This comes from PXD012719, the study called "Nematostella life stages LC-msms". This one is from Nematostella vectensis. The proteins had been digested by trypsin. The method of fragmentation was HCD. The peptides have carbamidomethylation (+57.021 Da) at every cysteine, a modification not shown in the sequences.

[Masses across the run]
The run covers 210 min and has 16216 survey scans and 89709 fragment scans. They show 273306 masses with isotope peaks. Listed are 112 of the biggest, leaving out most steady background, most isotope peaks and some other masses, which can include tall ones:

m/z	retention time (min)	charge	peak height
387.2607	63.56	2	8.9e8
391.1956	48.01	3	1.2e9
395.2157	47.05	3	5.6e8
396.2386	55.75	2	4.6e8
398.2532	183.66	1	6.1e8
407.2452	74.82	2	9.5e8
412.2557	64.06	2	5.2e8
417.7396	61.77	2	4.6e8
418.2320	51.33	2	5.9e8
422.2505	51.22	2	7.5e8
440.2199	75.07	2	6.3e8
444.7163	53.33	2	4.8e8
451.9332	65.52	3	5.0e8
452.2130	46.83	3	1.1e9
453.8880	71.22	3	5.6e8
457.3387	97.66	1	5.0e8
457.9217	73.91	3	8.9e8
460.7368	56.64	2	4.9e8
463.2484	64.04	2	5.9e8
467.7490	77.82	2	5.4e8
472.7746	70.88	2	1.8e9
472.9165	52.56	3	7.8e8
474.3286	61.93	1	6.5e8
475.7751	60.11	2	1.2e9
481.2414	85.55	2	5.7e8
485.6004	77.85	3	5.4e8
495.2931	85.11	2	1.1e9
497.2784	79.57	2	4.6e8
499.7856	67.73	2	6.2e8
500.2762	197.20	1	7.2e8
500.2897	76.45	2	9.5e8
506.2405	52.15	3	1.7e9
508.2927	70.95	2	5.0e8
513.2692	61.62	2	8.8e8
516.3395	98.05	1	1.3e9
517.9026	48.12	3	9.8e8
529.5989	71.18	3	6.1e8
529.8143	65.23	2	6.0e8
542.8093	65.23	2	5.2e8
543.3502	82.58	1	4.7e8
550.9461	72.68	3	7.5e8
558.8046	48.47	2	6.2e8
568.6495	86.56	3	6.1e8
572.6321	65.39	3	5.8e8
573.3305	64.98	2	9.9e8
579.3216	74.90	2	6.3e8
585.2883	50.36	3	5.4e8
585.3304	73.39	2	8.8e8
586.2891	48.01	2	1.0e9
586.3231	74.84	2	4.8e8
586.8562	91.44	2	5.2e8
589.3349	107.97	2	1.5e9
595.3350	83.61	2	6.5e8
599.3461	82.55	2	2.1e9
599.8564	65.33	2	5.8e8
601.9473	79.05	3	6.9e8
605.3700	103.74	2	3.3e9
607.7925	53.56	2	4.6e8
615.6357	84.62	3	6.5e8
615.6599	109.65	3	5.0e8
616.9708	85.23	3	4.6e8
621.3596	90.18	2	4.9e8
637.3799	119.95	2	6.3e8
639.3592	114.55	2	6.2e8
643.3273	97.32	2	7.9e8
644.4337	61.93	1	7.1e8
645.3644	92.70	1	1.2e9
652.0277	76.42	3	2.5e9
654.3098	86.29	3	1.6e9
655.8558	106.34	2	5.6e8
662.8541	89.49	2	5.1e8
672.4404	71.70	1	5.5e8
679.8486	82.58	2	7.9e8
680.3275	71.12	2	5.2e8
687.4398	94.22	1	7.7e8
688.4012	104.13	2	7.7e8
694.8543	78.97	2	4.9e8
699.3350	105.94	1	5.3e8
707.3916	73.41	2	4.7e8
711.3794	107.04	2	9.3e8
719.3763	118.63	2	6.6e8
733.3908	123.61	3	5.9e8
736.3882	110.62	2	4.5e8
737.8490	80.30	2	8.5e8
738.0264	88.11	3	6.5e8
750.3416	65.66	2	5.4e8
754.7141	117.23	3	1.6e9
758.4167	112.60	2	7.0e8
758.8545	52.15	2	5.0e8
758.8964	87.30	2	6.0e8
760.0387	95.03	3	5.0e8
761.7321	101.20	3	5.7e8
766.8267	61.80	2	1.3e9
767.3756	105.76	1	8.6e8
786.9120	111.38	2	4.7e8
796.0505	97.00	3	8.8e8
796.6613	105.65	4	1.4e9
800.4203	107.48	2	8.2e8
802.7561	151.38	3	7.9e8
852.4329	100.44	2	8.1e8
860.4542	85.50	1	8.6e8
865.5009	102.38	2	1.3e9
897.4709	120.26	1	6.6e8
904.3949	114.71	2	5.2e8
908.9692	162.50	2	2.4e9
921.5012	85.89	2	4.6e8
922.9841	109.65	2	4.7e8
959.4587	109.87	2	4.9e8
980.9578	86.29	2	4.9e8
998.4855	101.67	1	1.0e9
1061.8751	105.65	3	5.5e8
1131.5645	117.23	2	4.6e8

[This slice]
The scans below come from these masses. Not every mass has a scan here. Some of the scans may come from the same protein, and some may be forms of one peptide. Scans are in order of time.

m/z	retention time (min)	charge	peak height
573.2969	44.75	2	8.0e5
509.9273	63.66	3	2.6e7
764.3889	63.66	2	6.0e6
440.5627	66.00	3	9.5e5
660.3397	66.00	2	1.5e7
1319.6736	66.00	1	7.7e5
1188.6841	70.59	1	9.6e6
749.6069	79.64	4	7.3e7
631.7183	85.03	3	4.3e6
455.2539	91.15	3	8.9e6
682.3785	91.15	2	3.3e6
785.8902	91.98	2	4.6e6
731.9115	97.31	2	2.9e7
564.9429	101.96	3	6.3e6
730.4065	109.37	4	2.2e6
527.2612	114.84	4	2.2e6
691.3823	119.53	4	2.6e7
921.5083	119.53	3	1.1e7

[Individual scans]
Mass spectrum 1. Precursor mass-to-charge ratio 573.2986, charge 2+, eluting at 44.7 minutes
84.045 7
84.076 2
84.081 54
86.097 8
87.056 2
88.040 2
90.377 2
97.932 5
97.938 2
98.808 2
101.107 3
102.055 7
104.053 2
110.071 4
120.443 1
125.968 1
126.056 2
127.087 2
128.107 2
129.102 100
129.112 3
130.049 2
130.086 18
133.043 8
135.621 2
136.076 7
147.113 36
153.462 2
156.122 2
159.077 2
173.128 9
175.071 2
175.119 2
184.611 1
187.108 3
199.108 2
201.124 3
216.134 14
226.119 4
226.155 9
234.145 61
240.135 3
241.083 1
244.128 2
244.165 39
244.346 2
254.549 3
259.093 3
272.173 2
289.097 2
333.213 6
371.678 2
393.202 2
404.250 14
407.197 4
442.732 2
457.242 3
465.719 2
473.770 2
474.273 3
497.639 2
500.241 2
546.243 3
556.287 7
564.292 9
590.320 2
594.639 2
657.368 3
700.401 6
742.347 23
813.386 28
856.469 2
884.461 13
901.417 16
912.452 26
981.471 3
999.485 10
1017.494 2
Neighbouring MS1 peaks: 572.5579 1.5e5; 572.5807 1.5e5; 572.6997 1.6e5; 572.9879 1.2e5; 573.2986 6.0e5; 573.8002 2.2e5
Peak identities: 147.113 = y1 | 234.145 = y2 | 333.213 = y3 | 404.250 = y4 | 590.320 = y6 | 556.287 = b5 | 742.347 = b7 | 371.678 = b7++ | 813.386 = b8 | 407.197 = b8++ | 912.452 = b9 | 999.485 = b10 | 500.241 = b10++ | 129.102 = y1-H2O | 130.086 = y1-NH3 | 216.134 = y2-H2O | 981.471 = b10-H2O | 884.461 = a9 | 564.292 = precursor-H2O++ | 187.108 = int. VS | 84.081 = imm. K-NH3 | 86.097 = imm. L/I | 87.056 = imm. N | 88.040 = imm. D | 101.107 = imm. K | 129.112 = imm. R
Likeliest peptide: LNRGDADAVSK (prob. 95%)
Source protein: protein-ribulosamine 3-kinase (NEMVEDRAFT_v1g166358, A7S4K9)

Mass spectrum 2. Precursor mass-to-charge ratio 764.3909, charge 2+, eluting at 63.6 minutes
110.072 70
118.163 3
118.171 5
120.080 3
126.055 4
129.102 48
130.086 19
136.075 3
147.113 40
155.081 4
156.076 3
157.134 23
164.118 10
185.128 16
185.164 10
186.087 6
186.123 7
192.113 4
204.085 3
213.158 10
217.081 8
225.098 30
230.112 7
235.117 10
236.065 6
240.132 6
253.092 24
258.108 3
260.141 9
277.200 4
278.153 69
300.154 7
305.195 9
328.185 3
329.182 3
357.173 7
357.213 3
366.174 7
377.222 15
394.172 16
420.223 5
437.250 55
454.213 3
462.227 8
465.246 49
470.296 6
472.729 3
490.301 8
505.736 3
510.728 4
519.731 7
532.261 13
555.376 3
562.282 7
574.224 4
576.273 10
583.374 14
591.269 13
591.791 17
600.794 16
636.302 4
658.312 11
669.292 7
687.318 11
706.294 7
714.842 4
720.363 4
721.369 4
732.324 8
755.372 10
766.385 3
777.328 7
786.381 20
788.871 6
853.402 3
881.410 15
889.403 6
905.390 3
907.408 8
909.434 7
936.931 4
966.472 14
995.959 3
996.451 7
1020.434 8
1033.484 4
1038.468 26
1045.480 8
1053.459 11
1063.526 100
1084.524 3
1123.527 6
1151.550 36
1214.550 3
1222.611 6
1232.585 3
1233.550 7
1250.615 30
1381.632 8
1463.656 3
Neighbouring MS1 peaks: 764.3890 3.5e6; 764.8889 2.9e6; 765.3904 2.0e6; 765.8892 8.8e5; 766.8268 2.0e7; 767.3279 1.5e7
Peak identities: 147.113 = y1 | 278.153 = y2 | 377.222 = y3 | 490.301 = y4 | 966.472 = y10 | 1063.526 = y11 | 532.261 = y11++ | 600.794 = y12++ | 658.312 = y13++ | 714.842 = y14++ | 213.158 = b2 | 328.185 = b3 | 465.246 = b4 | 454.213 = b10++ | 1038.468 = b11 | 519.731 = b11++ | 1151.550 = b12 | 576.273 = b12++ | 1250.615 = b13 | 129.102 = y1-H2O | 130.086 = y1-NH3 | 260.141 = y2-H2O | 591.791 = y12-H2O++ | 889.403 = b10-H2O | 510.728 = b11-H2O++ | 1232.585 = b13-H2O | 185.164 = a2 | 437.250 = a4 | 755.372 = precursor-H2O++ | 155.081 = int. PG | 225.098 = int. DH-CO | 235.117 = int. HP | 253.092 = int. DH | 366.174 = int. LDH | 110.072 = imm. H
Likeliest peptide: VLDHPGGSGSMLVMK (prob. 90%)
Source protein: protein-ribulosamine 3-kinase (NEMVEDRAFT_v1g166358, A7S4K9)

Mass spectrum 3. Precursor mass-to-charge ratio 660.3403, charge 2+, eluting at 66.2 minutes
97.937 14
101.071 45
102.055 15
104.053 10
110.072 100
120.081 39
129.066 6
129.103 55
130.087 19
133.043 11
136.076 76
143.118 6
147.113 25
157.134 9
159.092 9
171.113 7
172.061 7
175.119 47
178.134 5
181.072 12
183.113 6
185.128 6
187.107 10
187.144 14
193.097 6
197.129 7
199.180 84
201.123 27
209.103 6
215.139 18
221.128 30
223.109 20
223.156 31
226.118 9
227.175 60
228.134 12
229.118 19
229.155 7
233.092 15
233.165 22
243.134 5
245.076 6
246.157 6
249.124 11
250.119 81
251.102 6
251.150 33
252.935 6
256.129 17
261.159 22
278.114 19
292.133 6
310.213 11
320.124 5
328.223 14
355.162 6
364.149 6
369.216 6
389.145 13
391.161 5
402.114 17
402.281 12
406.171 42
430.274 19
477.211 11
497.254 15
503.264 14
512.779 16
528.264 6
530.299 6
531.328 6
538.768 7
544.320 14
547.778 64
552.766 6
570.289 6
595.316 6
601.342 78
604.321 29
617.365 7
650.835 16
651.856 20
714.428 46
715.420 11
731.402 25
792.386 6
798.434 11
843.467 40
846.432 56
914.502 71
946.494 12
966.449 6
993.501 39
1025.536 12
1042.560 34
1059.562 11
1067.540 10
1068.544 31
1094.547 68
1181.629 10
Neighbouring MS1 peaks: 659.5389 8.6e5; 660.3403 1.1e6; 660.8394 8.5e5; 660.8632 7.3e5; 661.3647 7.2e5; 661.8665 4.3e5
Peak identities: 175.119 = y1 | 246.157 = y2 | 544.320 = y5 | 601.342 = y6 | 714.428 = y7 | 843.467 = y8 | 914.502 = y9 | 1042.560 = y10 | 278.114 = b2 | 406.171 = b3 | 477.211 = b4 | 1025.536 = y10-NH3 | 512.779 = y10-H2O++ | 389.145 = b3-NH3 | 250.119 = a2 | 228.134 = int. LGG | 101.071 = imm. Q | 102.055 = imm. E | 136.076 = imm. Y
Likeliest peptide: NYQAELGGQLAR (prob. 99%)
Source protein: protein-ribulosamine 3-kinase (NEMVEDRAFT_v1g166358, A7S4K9)

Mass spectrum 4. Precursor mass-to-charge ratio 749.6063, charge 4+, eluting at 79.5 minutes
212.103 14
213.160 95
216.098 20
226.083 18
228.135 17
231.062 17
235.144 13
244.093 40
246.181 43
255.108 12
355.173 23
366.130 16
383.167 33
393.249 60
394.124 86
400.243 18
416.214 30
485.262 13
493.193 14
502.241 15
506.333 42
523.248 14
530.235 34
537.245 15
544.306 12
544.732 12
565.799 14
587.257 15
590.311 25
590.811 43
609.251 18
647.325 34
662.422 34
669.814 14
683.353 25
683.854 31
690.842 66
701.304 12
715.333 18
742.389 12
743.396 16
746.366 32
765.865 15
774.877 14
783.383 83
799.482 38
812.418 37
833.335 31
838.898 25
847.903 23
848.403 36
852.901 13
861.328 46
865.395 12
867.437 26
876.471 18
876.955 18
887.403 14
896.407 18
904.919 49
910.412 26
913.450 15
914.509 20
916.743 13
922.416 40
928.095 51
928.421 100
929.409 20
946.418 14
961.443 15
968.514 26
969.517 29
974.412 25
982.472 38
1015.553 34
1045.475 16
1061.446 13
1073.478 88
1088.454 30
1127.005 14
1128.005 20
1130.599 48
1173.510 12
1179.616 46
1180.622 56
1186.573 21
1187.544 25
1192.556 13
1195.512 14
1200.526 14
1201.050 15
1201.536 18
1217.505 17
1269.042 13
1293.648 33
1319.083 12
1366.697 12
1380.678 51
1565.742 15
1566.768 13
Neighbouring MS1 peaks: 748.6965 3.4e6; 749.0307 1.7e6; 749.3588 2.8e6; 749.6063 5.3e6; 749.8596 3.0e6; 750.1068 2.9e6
Peak identities: 246.181 = y2 | 393.249 = y3 | 506.333 = y4 | 662.422 = y6 | 799.482 = y7 | 400.243 = y7++ | 914.509 = y8 | 1015.553 = y9 | 565.799 = y10++ | 1293.648 = y11 | 647.325 = y11++ | 1380.678 = y12 | 690.842 = y12++ | 1565.742 = y14 | 783.383 = y14++ | 847.903 = y15++ | 904.919 = y16++ | 1127.005 = y21++ | 865.395 = y24+++ | 928.095 = y26+++ | 213.160 = b2 | 742.389 = b7 | 913.450 = b10 | 1073.478 = b11 | 537.245 = b11++ | 1186.573 = b12 | 715.333 = b14++ | 1195.512 = b23++ | 746.366 = y13-NH3++ | 774.877 = y14-NH3++ | 838.898 = y15-H2O++ | 896.407 = y16-NH3++ | 216.098 = int. QS | 226.083 = int. NE-H2O | 228.135 = int. IN | 244.093 = int. NE | 366.130 = int. SYD | 383.167 = int. STGH | 743.396 = b7 iso1 | 848.403 = y15++ iso1 | 928.421 = y26+++ iso1
Likeliest peptide: LVSTGHFGGGCINEGQSYDTDHGVIFVK isolated at M+1 (prob. 99%)
Source protein: protein-ribulosamine 3-kinase (NEMVEDRAFT_v1g166358, A7S4K9)

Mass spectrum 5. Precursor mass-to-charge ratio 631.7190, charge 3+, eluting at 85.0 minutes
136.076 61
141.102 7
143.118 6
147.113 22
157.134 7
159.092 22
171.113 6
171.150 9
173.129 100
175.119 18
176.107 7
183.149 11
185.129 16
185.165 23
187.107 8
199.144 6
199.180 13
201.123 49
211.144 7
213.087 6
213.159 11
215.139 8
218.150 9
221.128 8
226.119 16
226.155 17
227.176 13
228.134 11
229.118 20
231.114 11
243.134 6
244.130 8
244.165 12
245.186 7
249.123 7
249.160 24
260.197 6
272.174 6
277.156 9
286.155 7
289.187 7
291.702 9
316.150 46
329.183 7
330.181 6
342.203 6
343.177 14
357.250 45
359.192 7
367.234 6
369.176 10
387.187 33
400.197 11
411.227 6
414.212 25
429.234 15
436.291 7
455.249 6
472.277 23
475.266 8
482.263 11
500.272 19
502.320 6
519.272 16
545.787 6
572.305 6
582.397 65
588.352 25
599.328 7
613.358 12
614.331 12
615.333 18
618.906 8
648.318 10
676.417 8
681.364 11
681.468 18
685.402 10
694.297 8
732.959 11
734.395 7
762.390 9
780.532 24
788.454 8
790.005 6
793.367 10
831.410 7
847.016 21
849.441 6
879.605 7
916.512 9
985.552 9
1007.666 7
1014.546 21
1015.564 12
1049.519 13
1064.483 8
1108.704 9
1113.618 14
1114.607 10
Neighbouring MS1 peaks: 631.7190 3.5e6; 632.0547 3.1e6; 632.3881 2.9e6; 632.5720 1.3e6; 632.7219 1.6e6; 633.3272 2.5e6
Peak identities: 147.113 = y1 | 260.197 = y2 | 357.250 = y3 | 582.397 = y5 | 291.702 = y5++ | 681.468 = y6 | 780.532 = y7 | 879.605 = y8 | 1007.666 = y10 | 1108.704 = y11 | 618.906 = y12++ | 676.417 = y13++ | 732.959 = y14++ | 847.016 = y16++ | 201.123 = b2 | 316.150 = b3 | 429.234 = b4 | 1014.546 = b10 | 1113.618 = b11 | 411.227 = b4-H2O | 173.129 = a2 | 228.134 = int. GAV | 329.183 = int. TGAV | 342.203 = int. LDL | 436.291 = int. PKPI
Likeliest peptide: SLDLLDKTGAVVVPKPIK (prob. 99%)
Source protein: protein-ribulosamine 3-kinase (NEMVEDRAFT_v1g166358, A7S4K9)

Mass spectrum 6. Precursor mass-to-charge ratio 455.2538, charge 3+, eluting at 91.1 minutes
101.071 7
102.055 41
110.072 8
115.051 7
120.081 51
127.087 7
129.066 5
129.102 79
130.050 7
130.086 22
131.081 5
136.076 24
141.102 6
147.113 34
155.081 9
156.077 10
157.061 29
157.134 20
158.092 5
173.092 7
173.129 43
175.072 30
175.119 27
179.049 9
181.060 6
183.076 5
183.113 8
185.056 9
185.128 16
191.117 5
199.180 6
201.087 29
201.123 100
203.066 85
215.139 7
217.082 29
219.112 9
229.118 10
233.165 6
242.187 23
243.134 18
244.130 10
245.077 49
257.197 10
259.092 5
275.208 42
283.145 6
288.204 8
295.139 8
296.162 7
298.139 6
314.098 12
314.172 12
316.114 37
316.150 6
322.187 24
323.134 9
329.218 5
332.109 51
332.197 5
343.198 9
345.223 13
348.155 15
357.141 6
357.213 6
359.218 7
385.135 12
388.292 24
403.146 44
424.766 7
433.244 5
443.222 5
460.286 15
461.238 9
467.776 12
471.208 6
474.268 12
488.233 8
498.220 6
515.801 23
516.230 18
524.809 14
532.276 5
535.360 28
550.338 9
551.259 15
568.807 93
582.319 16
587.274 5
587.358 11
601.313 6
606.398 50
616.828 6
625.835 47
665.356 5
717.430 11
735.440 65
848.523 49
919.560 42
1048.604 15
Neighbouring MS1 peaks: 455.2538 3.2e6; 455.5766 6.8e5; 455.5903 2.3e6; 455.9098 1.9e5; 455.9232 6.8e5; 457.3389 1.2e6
Peak identities: 147.113 = y1 | 275.208 = y2 | 388.292 = y3 | 535.360 = y4 | 606.398 = y5 | 735.440 = y6 | 848.523 = y7 | 424.766 = y7++ | 919.560 = y8 | 460.286 = y8++ | 1048.604 = y9 | 524.809 = y9++ | 582.319 = y10++ | 625.835 = y11++ | 201.123 = b2 | 316.150 = b3 | 516.230 = b5 | 129.102 = y1-H2O | 130.086 = y1-NH3 | 257.197 = y2-H2O | 717.430 = y6-H2O | 359.218 = y6-H2O++ | 515.801 = y9-H2O++ | 616.828 = y11-H2O++ | 183.113 = b2-H2O | 298.139 = b3-H2O | 498.220 = b5-H2O | 173.129 = a2 | 488.233 = a5 | 296.162 = int. EAL-H2O | 314.098 = int. SDE-H2O | 314.172 = int. EAL | 316.114 = int. DEA | 332.109 = int. SDE | 332.197 = int. AFL | 348.155 = int. EAF | 403.146 = int. SDEA | 461.238 = int. LEAF | 102.055 = imm. E | 120.081 = imm. F
Likeliest peptide: ISDEALEAFLKK (prob. 99%)
Source protein: protein-ribulosamine 3-kinase (NEMVEDRAFT_v1g166358, A7S4K9)

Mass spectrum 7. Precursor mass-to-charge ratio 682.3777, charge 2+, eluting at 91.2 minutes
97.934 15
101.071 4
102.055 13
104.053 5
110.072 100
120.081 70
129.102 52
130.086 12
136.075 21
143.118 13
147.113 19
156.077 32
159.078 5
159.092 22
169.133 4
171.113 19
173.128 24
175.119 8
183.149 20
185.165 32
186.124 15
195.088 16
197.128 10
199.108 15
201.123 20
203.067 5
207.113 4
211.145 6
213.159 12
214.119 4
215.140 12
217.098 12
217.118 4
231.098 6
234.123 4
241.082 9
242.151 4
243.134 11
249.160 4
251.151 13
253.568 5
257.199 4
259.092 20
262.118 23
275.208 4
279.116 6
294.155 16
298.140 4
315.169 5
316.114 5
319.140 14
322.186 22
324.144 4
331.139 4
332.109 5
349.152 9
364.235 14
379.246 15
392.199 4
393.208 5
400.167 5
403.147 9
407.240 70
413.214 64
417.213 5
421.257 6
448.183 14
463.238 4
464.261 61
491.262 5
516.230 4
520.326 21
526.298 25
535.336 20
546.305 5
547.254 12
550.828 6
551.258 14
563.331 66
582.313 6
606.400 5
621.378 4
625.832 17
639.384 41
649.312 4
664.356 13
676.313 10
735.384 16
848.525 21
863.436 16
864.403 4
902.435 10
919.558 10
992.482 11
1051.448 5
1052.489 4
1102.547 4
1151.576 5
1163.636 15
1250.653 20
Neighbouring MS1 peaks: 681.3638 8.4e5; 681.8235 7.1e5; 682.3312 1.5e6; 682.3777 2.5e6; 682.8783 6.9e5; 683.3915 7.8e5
Same neutral mass as scan 6, at another charge and at about the same time. The peaks in common include that scan's b5, y1, y2, y5, y7, y8, y10++ and y11++.
Peak identities: 147.113 = y1 | 275.208 = y2 | 606.400 = y5 | 848.525 = y7 | 919.558 = y8 | 1163.636 = y10 | 582.313 = y10++ | 1250.653 = y11 | 625.832 = y11++ | 201.123 = b2 | 516.230 = b5 | 129.102 = y1-H2O | 130.086 = y1-NH3 | 257.199 = y2-H2O | 298.140 = b3-H2O | 173.128 = a2 | 102.055 = imm. E | 120.081 = imm. F
Likeliest peptide: ISDEALEAFLKK (prob. 80%)
Source protein: protein-ribulosamine 3-kinase (NEMVEDRAFT_v1g166358, A7S4K9), if the peptide is right

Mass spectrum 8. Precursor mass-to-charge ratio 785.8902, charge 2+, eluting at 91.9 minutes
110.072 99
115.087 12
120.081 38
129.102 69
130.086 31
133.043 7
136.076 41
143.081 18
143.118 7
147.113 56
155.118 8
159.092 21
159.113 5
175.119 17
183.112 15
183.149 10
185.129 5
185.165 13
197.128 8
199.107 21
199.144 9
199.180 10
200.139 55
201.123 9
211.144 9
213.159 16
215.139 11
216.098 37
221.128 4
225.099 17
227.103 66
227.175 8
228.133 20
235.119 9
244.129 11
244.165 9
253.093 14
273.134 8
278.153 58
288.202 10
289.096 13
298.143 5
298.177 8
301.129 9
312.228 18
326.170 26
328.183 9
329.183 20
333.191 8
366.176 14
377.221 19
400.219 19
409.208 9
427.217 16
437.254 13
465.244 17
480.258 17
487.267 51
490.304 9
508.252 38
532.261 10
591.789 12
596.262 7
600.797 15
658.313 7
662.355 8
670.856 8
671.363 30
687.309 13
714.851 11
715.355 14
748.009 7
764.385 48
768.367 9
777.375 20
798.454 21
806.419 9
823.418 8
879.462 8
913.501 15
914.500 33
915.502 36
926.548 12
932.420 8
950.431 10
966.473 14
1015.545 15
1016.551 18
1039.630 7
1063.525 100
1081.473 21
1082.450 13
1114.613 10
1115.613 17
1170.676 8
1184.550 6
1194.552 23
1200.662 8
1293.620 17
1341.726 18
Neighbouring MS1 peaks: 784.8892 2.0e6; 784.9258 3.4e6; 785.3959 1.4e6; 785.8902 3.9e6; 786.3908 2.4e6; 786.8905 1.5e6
Compared with scan 2, this peptide measures about 43.00 Da heavier. Recurring here: that scan's y3, y4, y10, y11, y11++, y12++, y13++ and y14++. Shifted by that mass: scan 2's b4 to 508.252, b11 to 1081.473, b12 to 1194.552, b13 to 1293.620.
Peak identities: 147.113 = y1 | 278.153 = y2 | 377.221 = y3 | 490.304 = y4 | 966.473 = y10 | 1063.525 = y11 | 532.261 = y11++ | 600.797 = y12++ | 658.313 = y13++ | 714.851 = y14++ | 143.081 = b1 | 508.252 = b4 | 950.431 = b10 | 1081.473 = b11 | 1194.552 = b12 | 1293.620 = b13 | 129.102 = y1-H2O | 130.086 = y1-NH3 | 591.789 = y12-H2O++ | 932.420 = b10-H2O | 115.087 = a1 | 480.258 = a4 | 777.375 = precursor-NH3++ | 366.176 = int. LDH | 110.072 = imm. H | 715.355 = y14++ iso1
Likeliest peptide: (carb)-VLDHPGGSGSMLVMK (prob. 80%)
Source protein: protein-ribulosamine 3-kinase (NEMVEDRAFT_v1g166358, A7S4K9), if the peptide is right

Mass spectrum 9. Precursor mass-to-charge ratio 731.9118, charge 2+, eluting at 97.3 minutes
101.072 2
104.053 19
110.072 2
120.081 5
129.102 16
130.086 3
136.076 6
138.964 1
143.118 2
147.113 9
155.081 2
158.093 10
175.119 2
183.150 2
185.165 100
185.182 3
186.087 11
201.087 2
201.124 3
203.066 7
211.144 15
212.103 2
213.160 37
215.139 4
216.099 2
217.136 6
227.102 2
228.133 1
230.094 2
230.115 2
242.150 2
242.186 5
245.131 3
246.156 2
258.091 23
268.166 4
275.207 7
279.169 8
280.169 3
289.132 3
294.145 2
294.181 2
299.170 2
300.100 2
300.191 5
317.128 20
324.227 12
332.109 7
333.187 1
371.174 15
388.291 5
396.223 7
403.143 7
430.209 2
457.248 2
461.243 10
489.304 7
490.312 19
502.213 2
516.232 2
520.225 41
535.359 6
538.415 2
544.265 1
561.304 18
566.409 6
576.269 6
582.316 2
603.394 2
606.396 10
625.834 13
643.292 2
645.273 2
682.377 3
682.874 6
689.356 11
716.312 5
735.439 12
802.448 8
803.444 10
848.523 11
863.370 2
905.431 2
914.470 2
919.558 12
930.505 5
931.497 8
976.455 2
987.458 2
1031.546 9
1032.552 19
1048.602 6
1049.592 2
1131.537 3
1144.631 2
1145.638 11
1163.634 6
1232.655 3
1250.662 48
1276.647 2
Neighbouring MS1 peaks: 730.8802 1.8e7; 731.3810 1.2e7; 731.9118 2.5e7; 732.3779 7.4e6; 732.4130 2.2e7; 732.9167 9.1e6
Relative to scan 6, the neutral mass is about 99.07 Da heavier. Shared peaks include scan 6's y4, y5, y6, y7, y8, y9, y10++ and y11++. Moved by the same mass: that scan's b2 to 300.191 (b3 here).
Peak identities: 147.113 = y1 | 275.207 = y2 | 388.291 = y3 | 535.359 = y4 | 606.396 = y5 | 735.439 = y6 | 848.523 = y7 | 919.558 = y8 | 1048.602 = y9 | 1163.634 = y10 | 582.316 = y10++ | 1250.662 = y11 | 625.834 = y11++ | 682.377 = y12++ | 213.160 = b2 | 300.191 = b3 | 544.265 = b5 | 129.102 = y1-H2O | 130.086 = y1-NH3 | 1232.655 = y11-H2O | 185.165 = a2 | 332.109 = int. SDE | 403.143 = int. SDEA | 120.081 = imm. F
Likeliest peptide: VISDEALEAFLKK (prob. 99%)
Source protein: protein-ribulosamine 3-kinase (NEMVEDRAFT_v1g166358, A7S4K9)

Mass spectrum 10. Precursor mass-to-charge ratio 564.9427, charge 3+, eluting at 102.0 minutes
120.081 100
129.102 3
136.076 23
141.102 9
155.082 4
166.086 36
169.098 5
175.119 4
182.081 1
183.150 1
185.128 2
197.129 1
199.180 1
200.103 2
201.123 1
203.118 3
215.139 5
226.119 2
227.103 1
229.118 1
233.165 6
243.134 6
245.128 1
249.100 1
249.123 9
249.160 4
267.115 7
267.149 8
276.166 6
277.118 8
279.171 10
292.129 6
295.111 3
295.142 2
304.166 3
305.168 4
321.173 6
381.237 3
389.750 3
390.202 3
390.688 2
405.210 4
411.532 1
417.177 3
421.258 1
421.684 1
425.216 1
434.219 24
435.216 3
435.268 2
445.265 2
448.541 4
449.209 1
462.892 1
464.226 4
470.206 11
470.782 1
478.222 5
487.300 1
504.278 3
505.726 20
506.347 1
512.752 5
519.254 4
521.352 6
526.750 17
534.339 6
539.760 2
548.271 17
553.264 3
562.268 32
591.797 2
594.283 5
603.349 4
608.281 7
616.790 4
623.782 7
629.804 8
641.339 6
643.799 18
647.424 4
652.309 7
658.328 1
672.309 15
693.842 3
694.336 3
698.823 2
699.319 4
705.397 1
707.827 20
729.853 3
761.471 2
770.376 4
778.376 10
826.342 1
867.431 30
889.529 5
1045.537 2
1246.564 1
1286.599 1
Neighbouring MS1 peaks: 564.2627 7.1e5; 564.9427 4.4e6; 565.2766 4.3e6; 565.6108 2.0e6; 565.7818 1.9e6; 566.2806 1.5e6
Peak identities: 166.086 = y1 | 279.171 = y2 | 169.098 = b2 | 226.119 = b3 | 505.726 = b9++ | 562.268 = b10++ | 1286.599 = b11 | 643.799 = b11++ | 707.827 = b12++ | 390.202 = y3-NH3 | 553.264 = y4-NH3 | 652.309 = y10-NH3++ | 470.206 = b5-H2O | 698.823 = b12-H2O++ | 699.319 = b12-NH3++ | 141.102 = a2 | 155.082 = int. PG | 292.129 = int. YQ | 417.177 = int. PGFD | 519.254 = int. NLYQ | 120.081 = imm. F | 136.076 = imm. Y
Likeliest peptide: APGFDDRHNLYQLF (prob. 99%)
Source protein: protein-ribulosamine 3-kinase (NEMVEDRAFT_v1g166358, A7S4K9)

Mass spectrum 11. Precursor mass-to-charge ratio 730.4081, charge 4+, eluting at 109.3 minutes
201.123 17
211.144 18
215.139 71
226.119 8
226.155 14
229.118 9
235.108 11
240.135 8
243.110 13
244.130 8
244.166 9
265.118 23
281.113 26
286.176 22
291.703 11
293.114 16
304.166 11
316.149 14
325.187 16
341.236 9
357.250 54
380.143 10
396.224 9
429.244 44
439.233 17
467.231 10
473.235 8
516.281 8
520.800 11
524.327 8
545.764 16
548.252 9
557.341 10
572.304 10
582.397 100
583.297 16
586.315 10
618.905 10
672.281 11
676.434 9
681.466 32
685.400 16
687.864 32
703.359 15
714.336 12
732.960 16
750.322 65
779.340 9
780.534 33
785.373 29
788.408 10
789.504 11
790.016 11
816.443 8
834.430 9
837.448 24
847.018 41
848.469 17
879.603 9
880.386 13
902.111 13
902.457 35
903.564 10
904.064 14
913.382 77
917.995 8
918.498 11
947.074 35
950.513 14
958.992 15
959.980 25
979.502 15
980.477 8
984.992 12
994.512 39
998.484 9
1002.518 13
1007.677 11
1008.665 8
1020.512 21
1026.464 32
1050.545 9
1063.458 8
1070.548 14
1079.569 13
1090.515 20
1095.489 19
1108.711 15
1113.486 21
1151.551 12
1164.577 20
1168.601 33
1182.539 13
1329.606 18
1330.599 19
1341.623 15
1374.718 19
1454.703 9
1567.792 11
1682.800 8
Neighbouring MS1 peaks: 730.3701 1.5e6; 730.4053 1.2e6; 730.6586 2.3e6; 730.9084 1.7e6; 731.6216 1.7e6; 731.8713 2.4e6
Against scan 5, this peptide measures about 1025.47 Da heavier. Recurring here: scan 5's y5++, y6, y7, y8, y11, y12++, y14++ and y16++. Shifted by that mass: scan 5's b3 to 1341.623 (b11 here), b4 to 1454.703 (b12 here).
Peak identities: 357.250 = y3 | 582.397 = y5 | 291.703 = y5++ | 681.466 = y6 | 341.236 = y6++ | 780.534 = y7 | 879.603 = y8 | 1108.711 = y11 | 618.905 = y12++ | 732.960 = y14++ | 789.504 = y15++ | 847.018 = y16++ | 903.564 = y17++ | 947.074 = y18++ | 750.322 = b6 | 913.382 = b7 | 1026.464 = b8 | 1341.623 = b11 | 1454.703 = b12 | 1567.792 = b13 | 1682.800 = b14 | 984.992 = b17++ | 1020.512 = b18++ | 1095.489 = b9-H2O | 548.252 = b9-H2O++ | 998.484 = a8 | 316.149 = int. SLD | 904.064 = y17++ iso1
Likeliest peptide: RMFEGEYLSLDLLDKTGAVVVPKPIK (prob. 99%)
Source protein: protein-ribulosamine 3-kinase (NEMVEDRAFT_v1g166358, A7S4K9)

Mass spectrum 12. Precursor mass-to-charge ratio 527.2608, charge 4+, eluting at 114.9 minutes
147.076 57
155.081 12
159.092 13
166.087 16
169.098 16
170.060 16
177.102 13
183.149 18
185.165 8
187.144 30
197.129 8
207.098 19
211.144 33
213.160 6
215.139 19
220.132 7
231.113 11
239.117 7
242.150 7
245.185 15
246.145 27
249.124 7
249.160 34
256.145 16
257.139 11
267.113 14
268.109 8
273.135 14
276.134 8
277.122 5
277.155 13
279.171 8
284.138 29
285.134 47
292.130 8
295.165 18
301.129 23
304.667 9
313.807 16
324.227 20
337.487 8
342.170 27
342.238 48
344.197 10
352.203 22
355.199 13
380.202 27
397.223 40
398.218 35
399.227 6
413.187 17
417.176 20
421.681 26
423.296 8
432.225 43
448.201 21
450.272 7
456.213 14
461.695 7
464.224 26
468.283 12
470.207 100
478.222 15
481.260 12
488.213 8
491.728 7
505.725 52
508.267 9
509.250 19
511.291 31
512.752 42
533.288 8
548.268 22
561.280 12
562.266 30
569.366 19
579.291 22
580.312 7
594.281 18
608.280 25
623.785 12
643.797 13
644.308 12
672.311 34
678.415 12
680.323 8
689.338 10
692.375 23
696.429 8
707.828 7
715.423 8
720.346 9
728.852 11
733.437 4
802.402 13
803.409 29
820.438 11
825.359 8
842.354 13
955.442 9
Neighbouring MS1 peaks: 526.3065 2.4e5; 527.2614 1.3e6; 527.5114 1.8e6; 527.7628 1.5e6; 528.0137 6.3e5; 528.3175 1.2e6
Against scan 10, this peptide measures about 413.21 Da heavier. The peaks in common include that scan's b2, b9++, b10++, b11++ and b12++. Moved by the same mass: that scan's y1 to 579.291 (y4 here), y2 to 692.375 (y5 here).
Peak identities: 295.165 = y2 | 432.225 = y3 | 579.291 = y4 | 692.375 = y5 | 820.438 = y6 | 169.098 = b2 | 488.213 = b5 | 505.725 = b9++ | 337.487 = b9+++ | 562.266 = b10++ | 643.797 = b11++ | 707.828 = b12++ | 277.155 = y2-H2O | 561.280 = y4-H2O | 803.409 = y6-NH3 | 470.207 = b5-H2O | 398.218 = int. LFH | 417.176 = int. PGFD | 448.201 = int. FHY
Likeliest peptide: APGFDDRHNLYQLFHYL (prob. 99%)
Source protein: protein-ribulosamine 3-kinase (NEMVEDRAFT_v1g166358, A7S4K9)

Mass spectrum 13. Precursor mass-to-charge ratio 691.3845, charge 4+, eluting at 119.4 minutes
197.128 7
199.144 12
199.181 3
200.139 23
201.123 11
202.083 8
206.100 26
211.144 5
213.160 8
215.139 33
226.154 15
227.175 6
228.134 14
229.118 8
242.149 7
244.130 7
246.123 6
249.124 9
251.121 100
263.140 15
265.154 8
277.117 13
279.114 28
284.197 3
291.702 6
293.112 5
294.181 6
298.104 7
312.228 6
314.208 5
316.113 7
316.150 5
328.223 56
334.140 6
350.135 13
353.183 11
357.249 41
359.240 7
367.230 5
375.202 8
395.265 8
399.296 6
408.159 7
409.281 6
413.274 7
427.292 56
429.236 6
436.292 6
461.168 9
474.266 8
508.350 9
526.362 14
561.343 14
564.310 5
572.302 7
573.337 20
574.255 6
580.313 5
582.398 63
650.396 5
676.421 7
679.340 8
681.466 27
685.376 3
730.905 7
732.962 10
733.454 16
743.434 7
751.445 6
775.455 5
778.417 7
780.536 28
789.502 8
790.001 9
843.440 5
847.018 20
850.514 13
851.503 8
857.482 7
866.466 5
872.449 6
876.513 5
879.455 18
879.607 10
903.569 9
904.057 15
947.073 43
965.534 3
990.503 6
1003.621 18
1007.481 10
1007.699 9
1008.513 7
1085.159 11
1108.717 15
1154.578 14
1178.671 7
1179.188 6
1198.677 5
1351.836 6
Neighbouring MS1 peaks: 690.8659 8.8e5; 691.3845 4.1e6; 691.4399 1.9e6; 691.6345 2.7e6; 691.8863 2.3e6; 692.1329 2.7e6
Against scan 11, the neutral mass is about 156.09 Da lighter. Recurring here: scan 11's y7, y8, y11, y14++, y15++, y16++, y17++ and y18++.
Peak identities: 357.249 = y3 | 582.398 = y5 | 291.702 = y5++ | 681.466 = y6 | 780.536 = y7 | 879.607 = y8 | 1108.717 = y11 | 1351.836 = y13 | 676.421 = y13++ | 732.962 = y14++ | 789.502 = y15++ | 847.018 = y16++ | 903.569 = y17++ | 947.073 = y18++ | 1003.621 = y19++ | 1085.159 = y20++ | 279.114 = b2 | 408.159 = b3 | 251.121 = a2 | 228.134 = int. GAV | 298.104 = int. EGE-H2O | 314.208 = int. LSL | 316.113 = int. EGE | 316.150 = int. SLD | 334.140 = int. FEG | 350.135 = int. GEY | 395.265 = int. VVVP | 429.236 = int. LSLD | 436.292 = int. PKPI | 790.001 = y15++ iso1
Likeliest peptide: MFEGEYLSLDLLDKTGAVVVPKPIK (prob. 99%)
Source protein: protein-ribulosamine 3-kinase (NEMVEDRAFT_v1g166358, A7S4K9)

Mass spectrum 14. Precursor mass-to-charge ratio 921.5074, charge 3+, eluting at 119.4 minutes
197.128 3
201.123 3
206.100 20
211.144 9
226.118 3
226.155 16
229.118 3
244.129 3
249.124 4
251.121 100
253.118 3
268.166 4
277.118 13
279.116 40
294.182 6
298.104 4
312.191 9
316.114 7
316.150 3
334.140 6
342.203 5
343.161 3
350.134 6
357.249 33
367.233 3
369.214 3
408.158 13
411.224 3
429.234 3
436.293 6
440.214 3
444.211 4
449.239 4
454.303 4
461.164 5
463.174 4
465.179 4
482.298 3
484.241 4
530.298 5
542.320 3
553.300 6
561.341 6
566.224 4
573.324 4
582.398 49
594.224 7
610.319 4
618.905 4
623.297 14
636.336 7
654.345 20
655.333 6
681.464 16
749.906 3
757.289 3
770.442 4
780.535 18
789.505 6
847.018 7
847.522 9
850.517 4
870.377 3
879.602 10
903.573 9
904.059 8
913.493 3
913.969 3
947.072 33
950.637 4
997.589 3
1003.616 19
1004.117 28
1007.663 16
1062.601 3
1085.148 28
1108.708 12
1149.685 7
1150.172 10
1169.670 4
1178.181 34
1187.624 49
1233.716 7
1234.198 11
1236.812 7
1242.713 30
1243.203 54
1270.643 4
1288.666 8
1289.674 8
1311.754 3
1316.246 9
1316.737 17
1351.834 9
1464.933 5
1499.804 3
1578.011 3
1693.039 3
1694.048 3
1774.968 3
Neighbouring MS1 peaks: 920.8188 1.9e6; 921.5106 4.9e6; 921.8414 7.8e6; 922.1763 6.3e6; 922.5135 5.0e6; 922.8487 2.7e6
The same neutral mass as scan 13, in a different charge state and at about the same time. Recurring here: that scan's y11, y13, y15++, y16++, y17++, y18++, y19++ and y20++.
Peak identities: 357.249 = y3 | 582.398 = y5 | 681.464 = y6 | 780.535 = y7 | 879.602 = y8 | 950.637 = y9 | 1007.663 = y10 | 1108.708 = y11 | 1236.812 = y12 | 618.905 = y12++ | 1351.834 = y13 | 1464.933 = y14 | 1578.011 = y15 | 789.505 = y15++ | 1693.039 = y16 | 847.018 = y16++ | 903.573 = y17++ | 947.072 = y18++ | 1003.616 = y19++ | 1085.148 = y20++ | 1149.685 = y21++ | 1178.181 = y22++ | 1242.713 = y23++ | 1316.246 = y24++ | 279.116 = b2 | 408.158 = b3 | 465.179 = b4 | 594.224 = b5 | 757.289 = b6 | 870.377 = b7 | 1169.670 = y22-NH3++ | 1233.716 = y23-H2O++ | 1234.198 = y23-NH3++ | 251.121 = a2 | 197.128 = int. VP | 201.123 = int. LS | 211.144 = int. PI | 226.155 = int. PK | 229.118 = int. LD | 244.129 = int. DK | 249.124 = int. FE-CO | 277.118 = int. FE | 298.104 = int. EGE-H2O | 316.114 = int. EGE | 316.150 = int. SLD | 334.140 = int. FEG | 342.203 = int. LDL | 350.134 = int. GEY | 429.234 = int. LSLD | 436.293 = int. PKPI | 847.522 = y16++ iso1 | 1004.117 = y19++ iso1 | 1316.737 = y24++ iso1 | 1694.048 = y16 iso1
Likeliest peptide: MFEGEYLSLDLLDKTGAVVVPKPIK (prob. 99%)
Source protein: protein-ribulosamine 3-kinase (NEMVEDRAFT_v1g166358, A7S4K9)

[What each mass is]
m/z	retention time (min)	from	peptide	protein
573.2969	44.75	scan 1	LNRGDADAVSK	protein-ribulosamine 3-kinase (A7S4K9)
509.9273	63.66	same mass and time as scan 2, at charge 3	VLDHPGGSGSMLVMK	protein-ribulosamine 3-kinase (A7S4K9)
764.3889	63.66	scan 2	VLDHPGGSGSMLVMK	protein-ribulosamine 3-kinase (A7S4K9)
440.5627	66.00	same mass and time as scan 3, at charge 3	NYQAELGGQLAR	protein-ribulosamine 3-kinase (A7S4K9)
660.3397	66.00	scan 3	NYQAELGGQLAR	protein-ribulosamine 3-kinase (A7S4K9)
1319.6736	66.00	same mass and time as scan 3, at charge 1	NYQAELGGQLAR	protein-ribulosamine 3-kinase (A7S4K9)
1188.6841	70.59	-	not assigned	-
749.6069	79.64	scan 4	LVSTGHFGGGCINEGQSYDTDHGVIFVK isolated at M+1	protein-ribulosamine 3-kinase (A7S4K9)
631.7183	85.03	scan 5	SLDLLDKTGAVVVPKPIK	protein-ribulosamine 3-kinase (A7S4K9)
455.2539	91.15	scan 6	ISDEALEAFLKK	protein-ribulosamine 3-kinase (A7S4K9)
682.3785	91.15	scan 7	ISDEALEAFLKK (uncertain)	protein-ribulosamine 3-kinase (A7S4K9), if the peptide is right
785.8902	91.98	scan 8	(carb)-VLDHPGGSGSMLVMK (uncertain)	protein-ribulosamine 3-kinase (A7S4K9), if the peptide is right
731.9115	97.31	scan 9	VISDEALEAFLKK	protein-ribulosamine 3-kinase (A7S4K9)
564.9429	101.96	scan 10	APGFDDRHNLYQLF	protein-ribulosamine 3-kinase (A7S4K9)
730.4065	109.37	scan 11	RMFEGEYLSLDLLDKTGAVVVPKPIK	protein-ribulosamine 3-kinase (A7S4K9)
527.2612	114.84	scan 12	APGFDDRHNLYQLFHYL	protein-ribulosamine 3-kinase (A7S4K9)
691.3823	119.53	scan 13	MFEGEYLSLDLLDKTGAVVVPKPIK	protein-ribulosamine 3-kinase (A7S4K9)
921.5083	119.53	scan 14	MFEGEYLSLDLLDKTGAVVVPKPIK	protein-ribulosamine 3-kinase (A7S4K9)

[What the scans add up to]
- Scans 1, 2, 3, 4, 5, 6, 9, 10, 11, 12, 13 and 14: 11 peptides of protein-ribulosamine 3-kinase (NEMVEDRAFT_v1g166358, A7S4K9). These scans cover residues 4-16, 23-50, 59-99, 108-119, 128-138 and 266-282 of its 306 residues. Scans 7 and 8 may belong here too.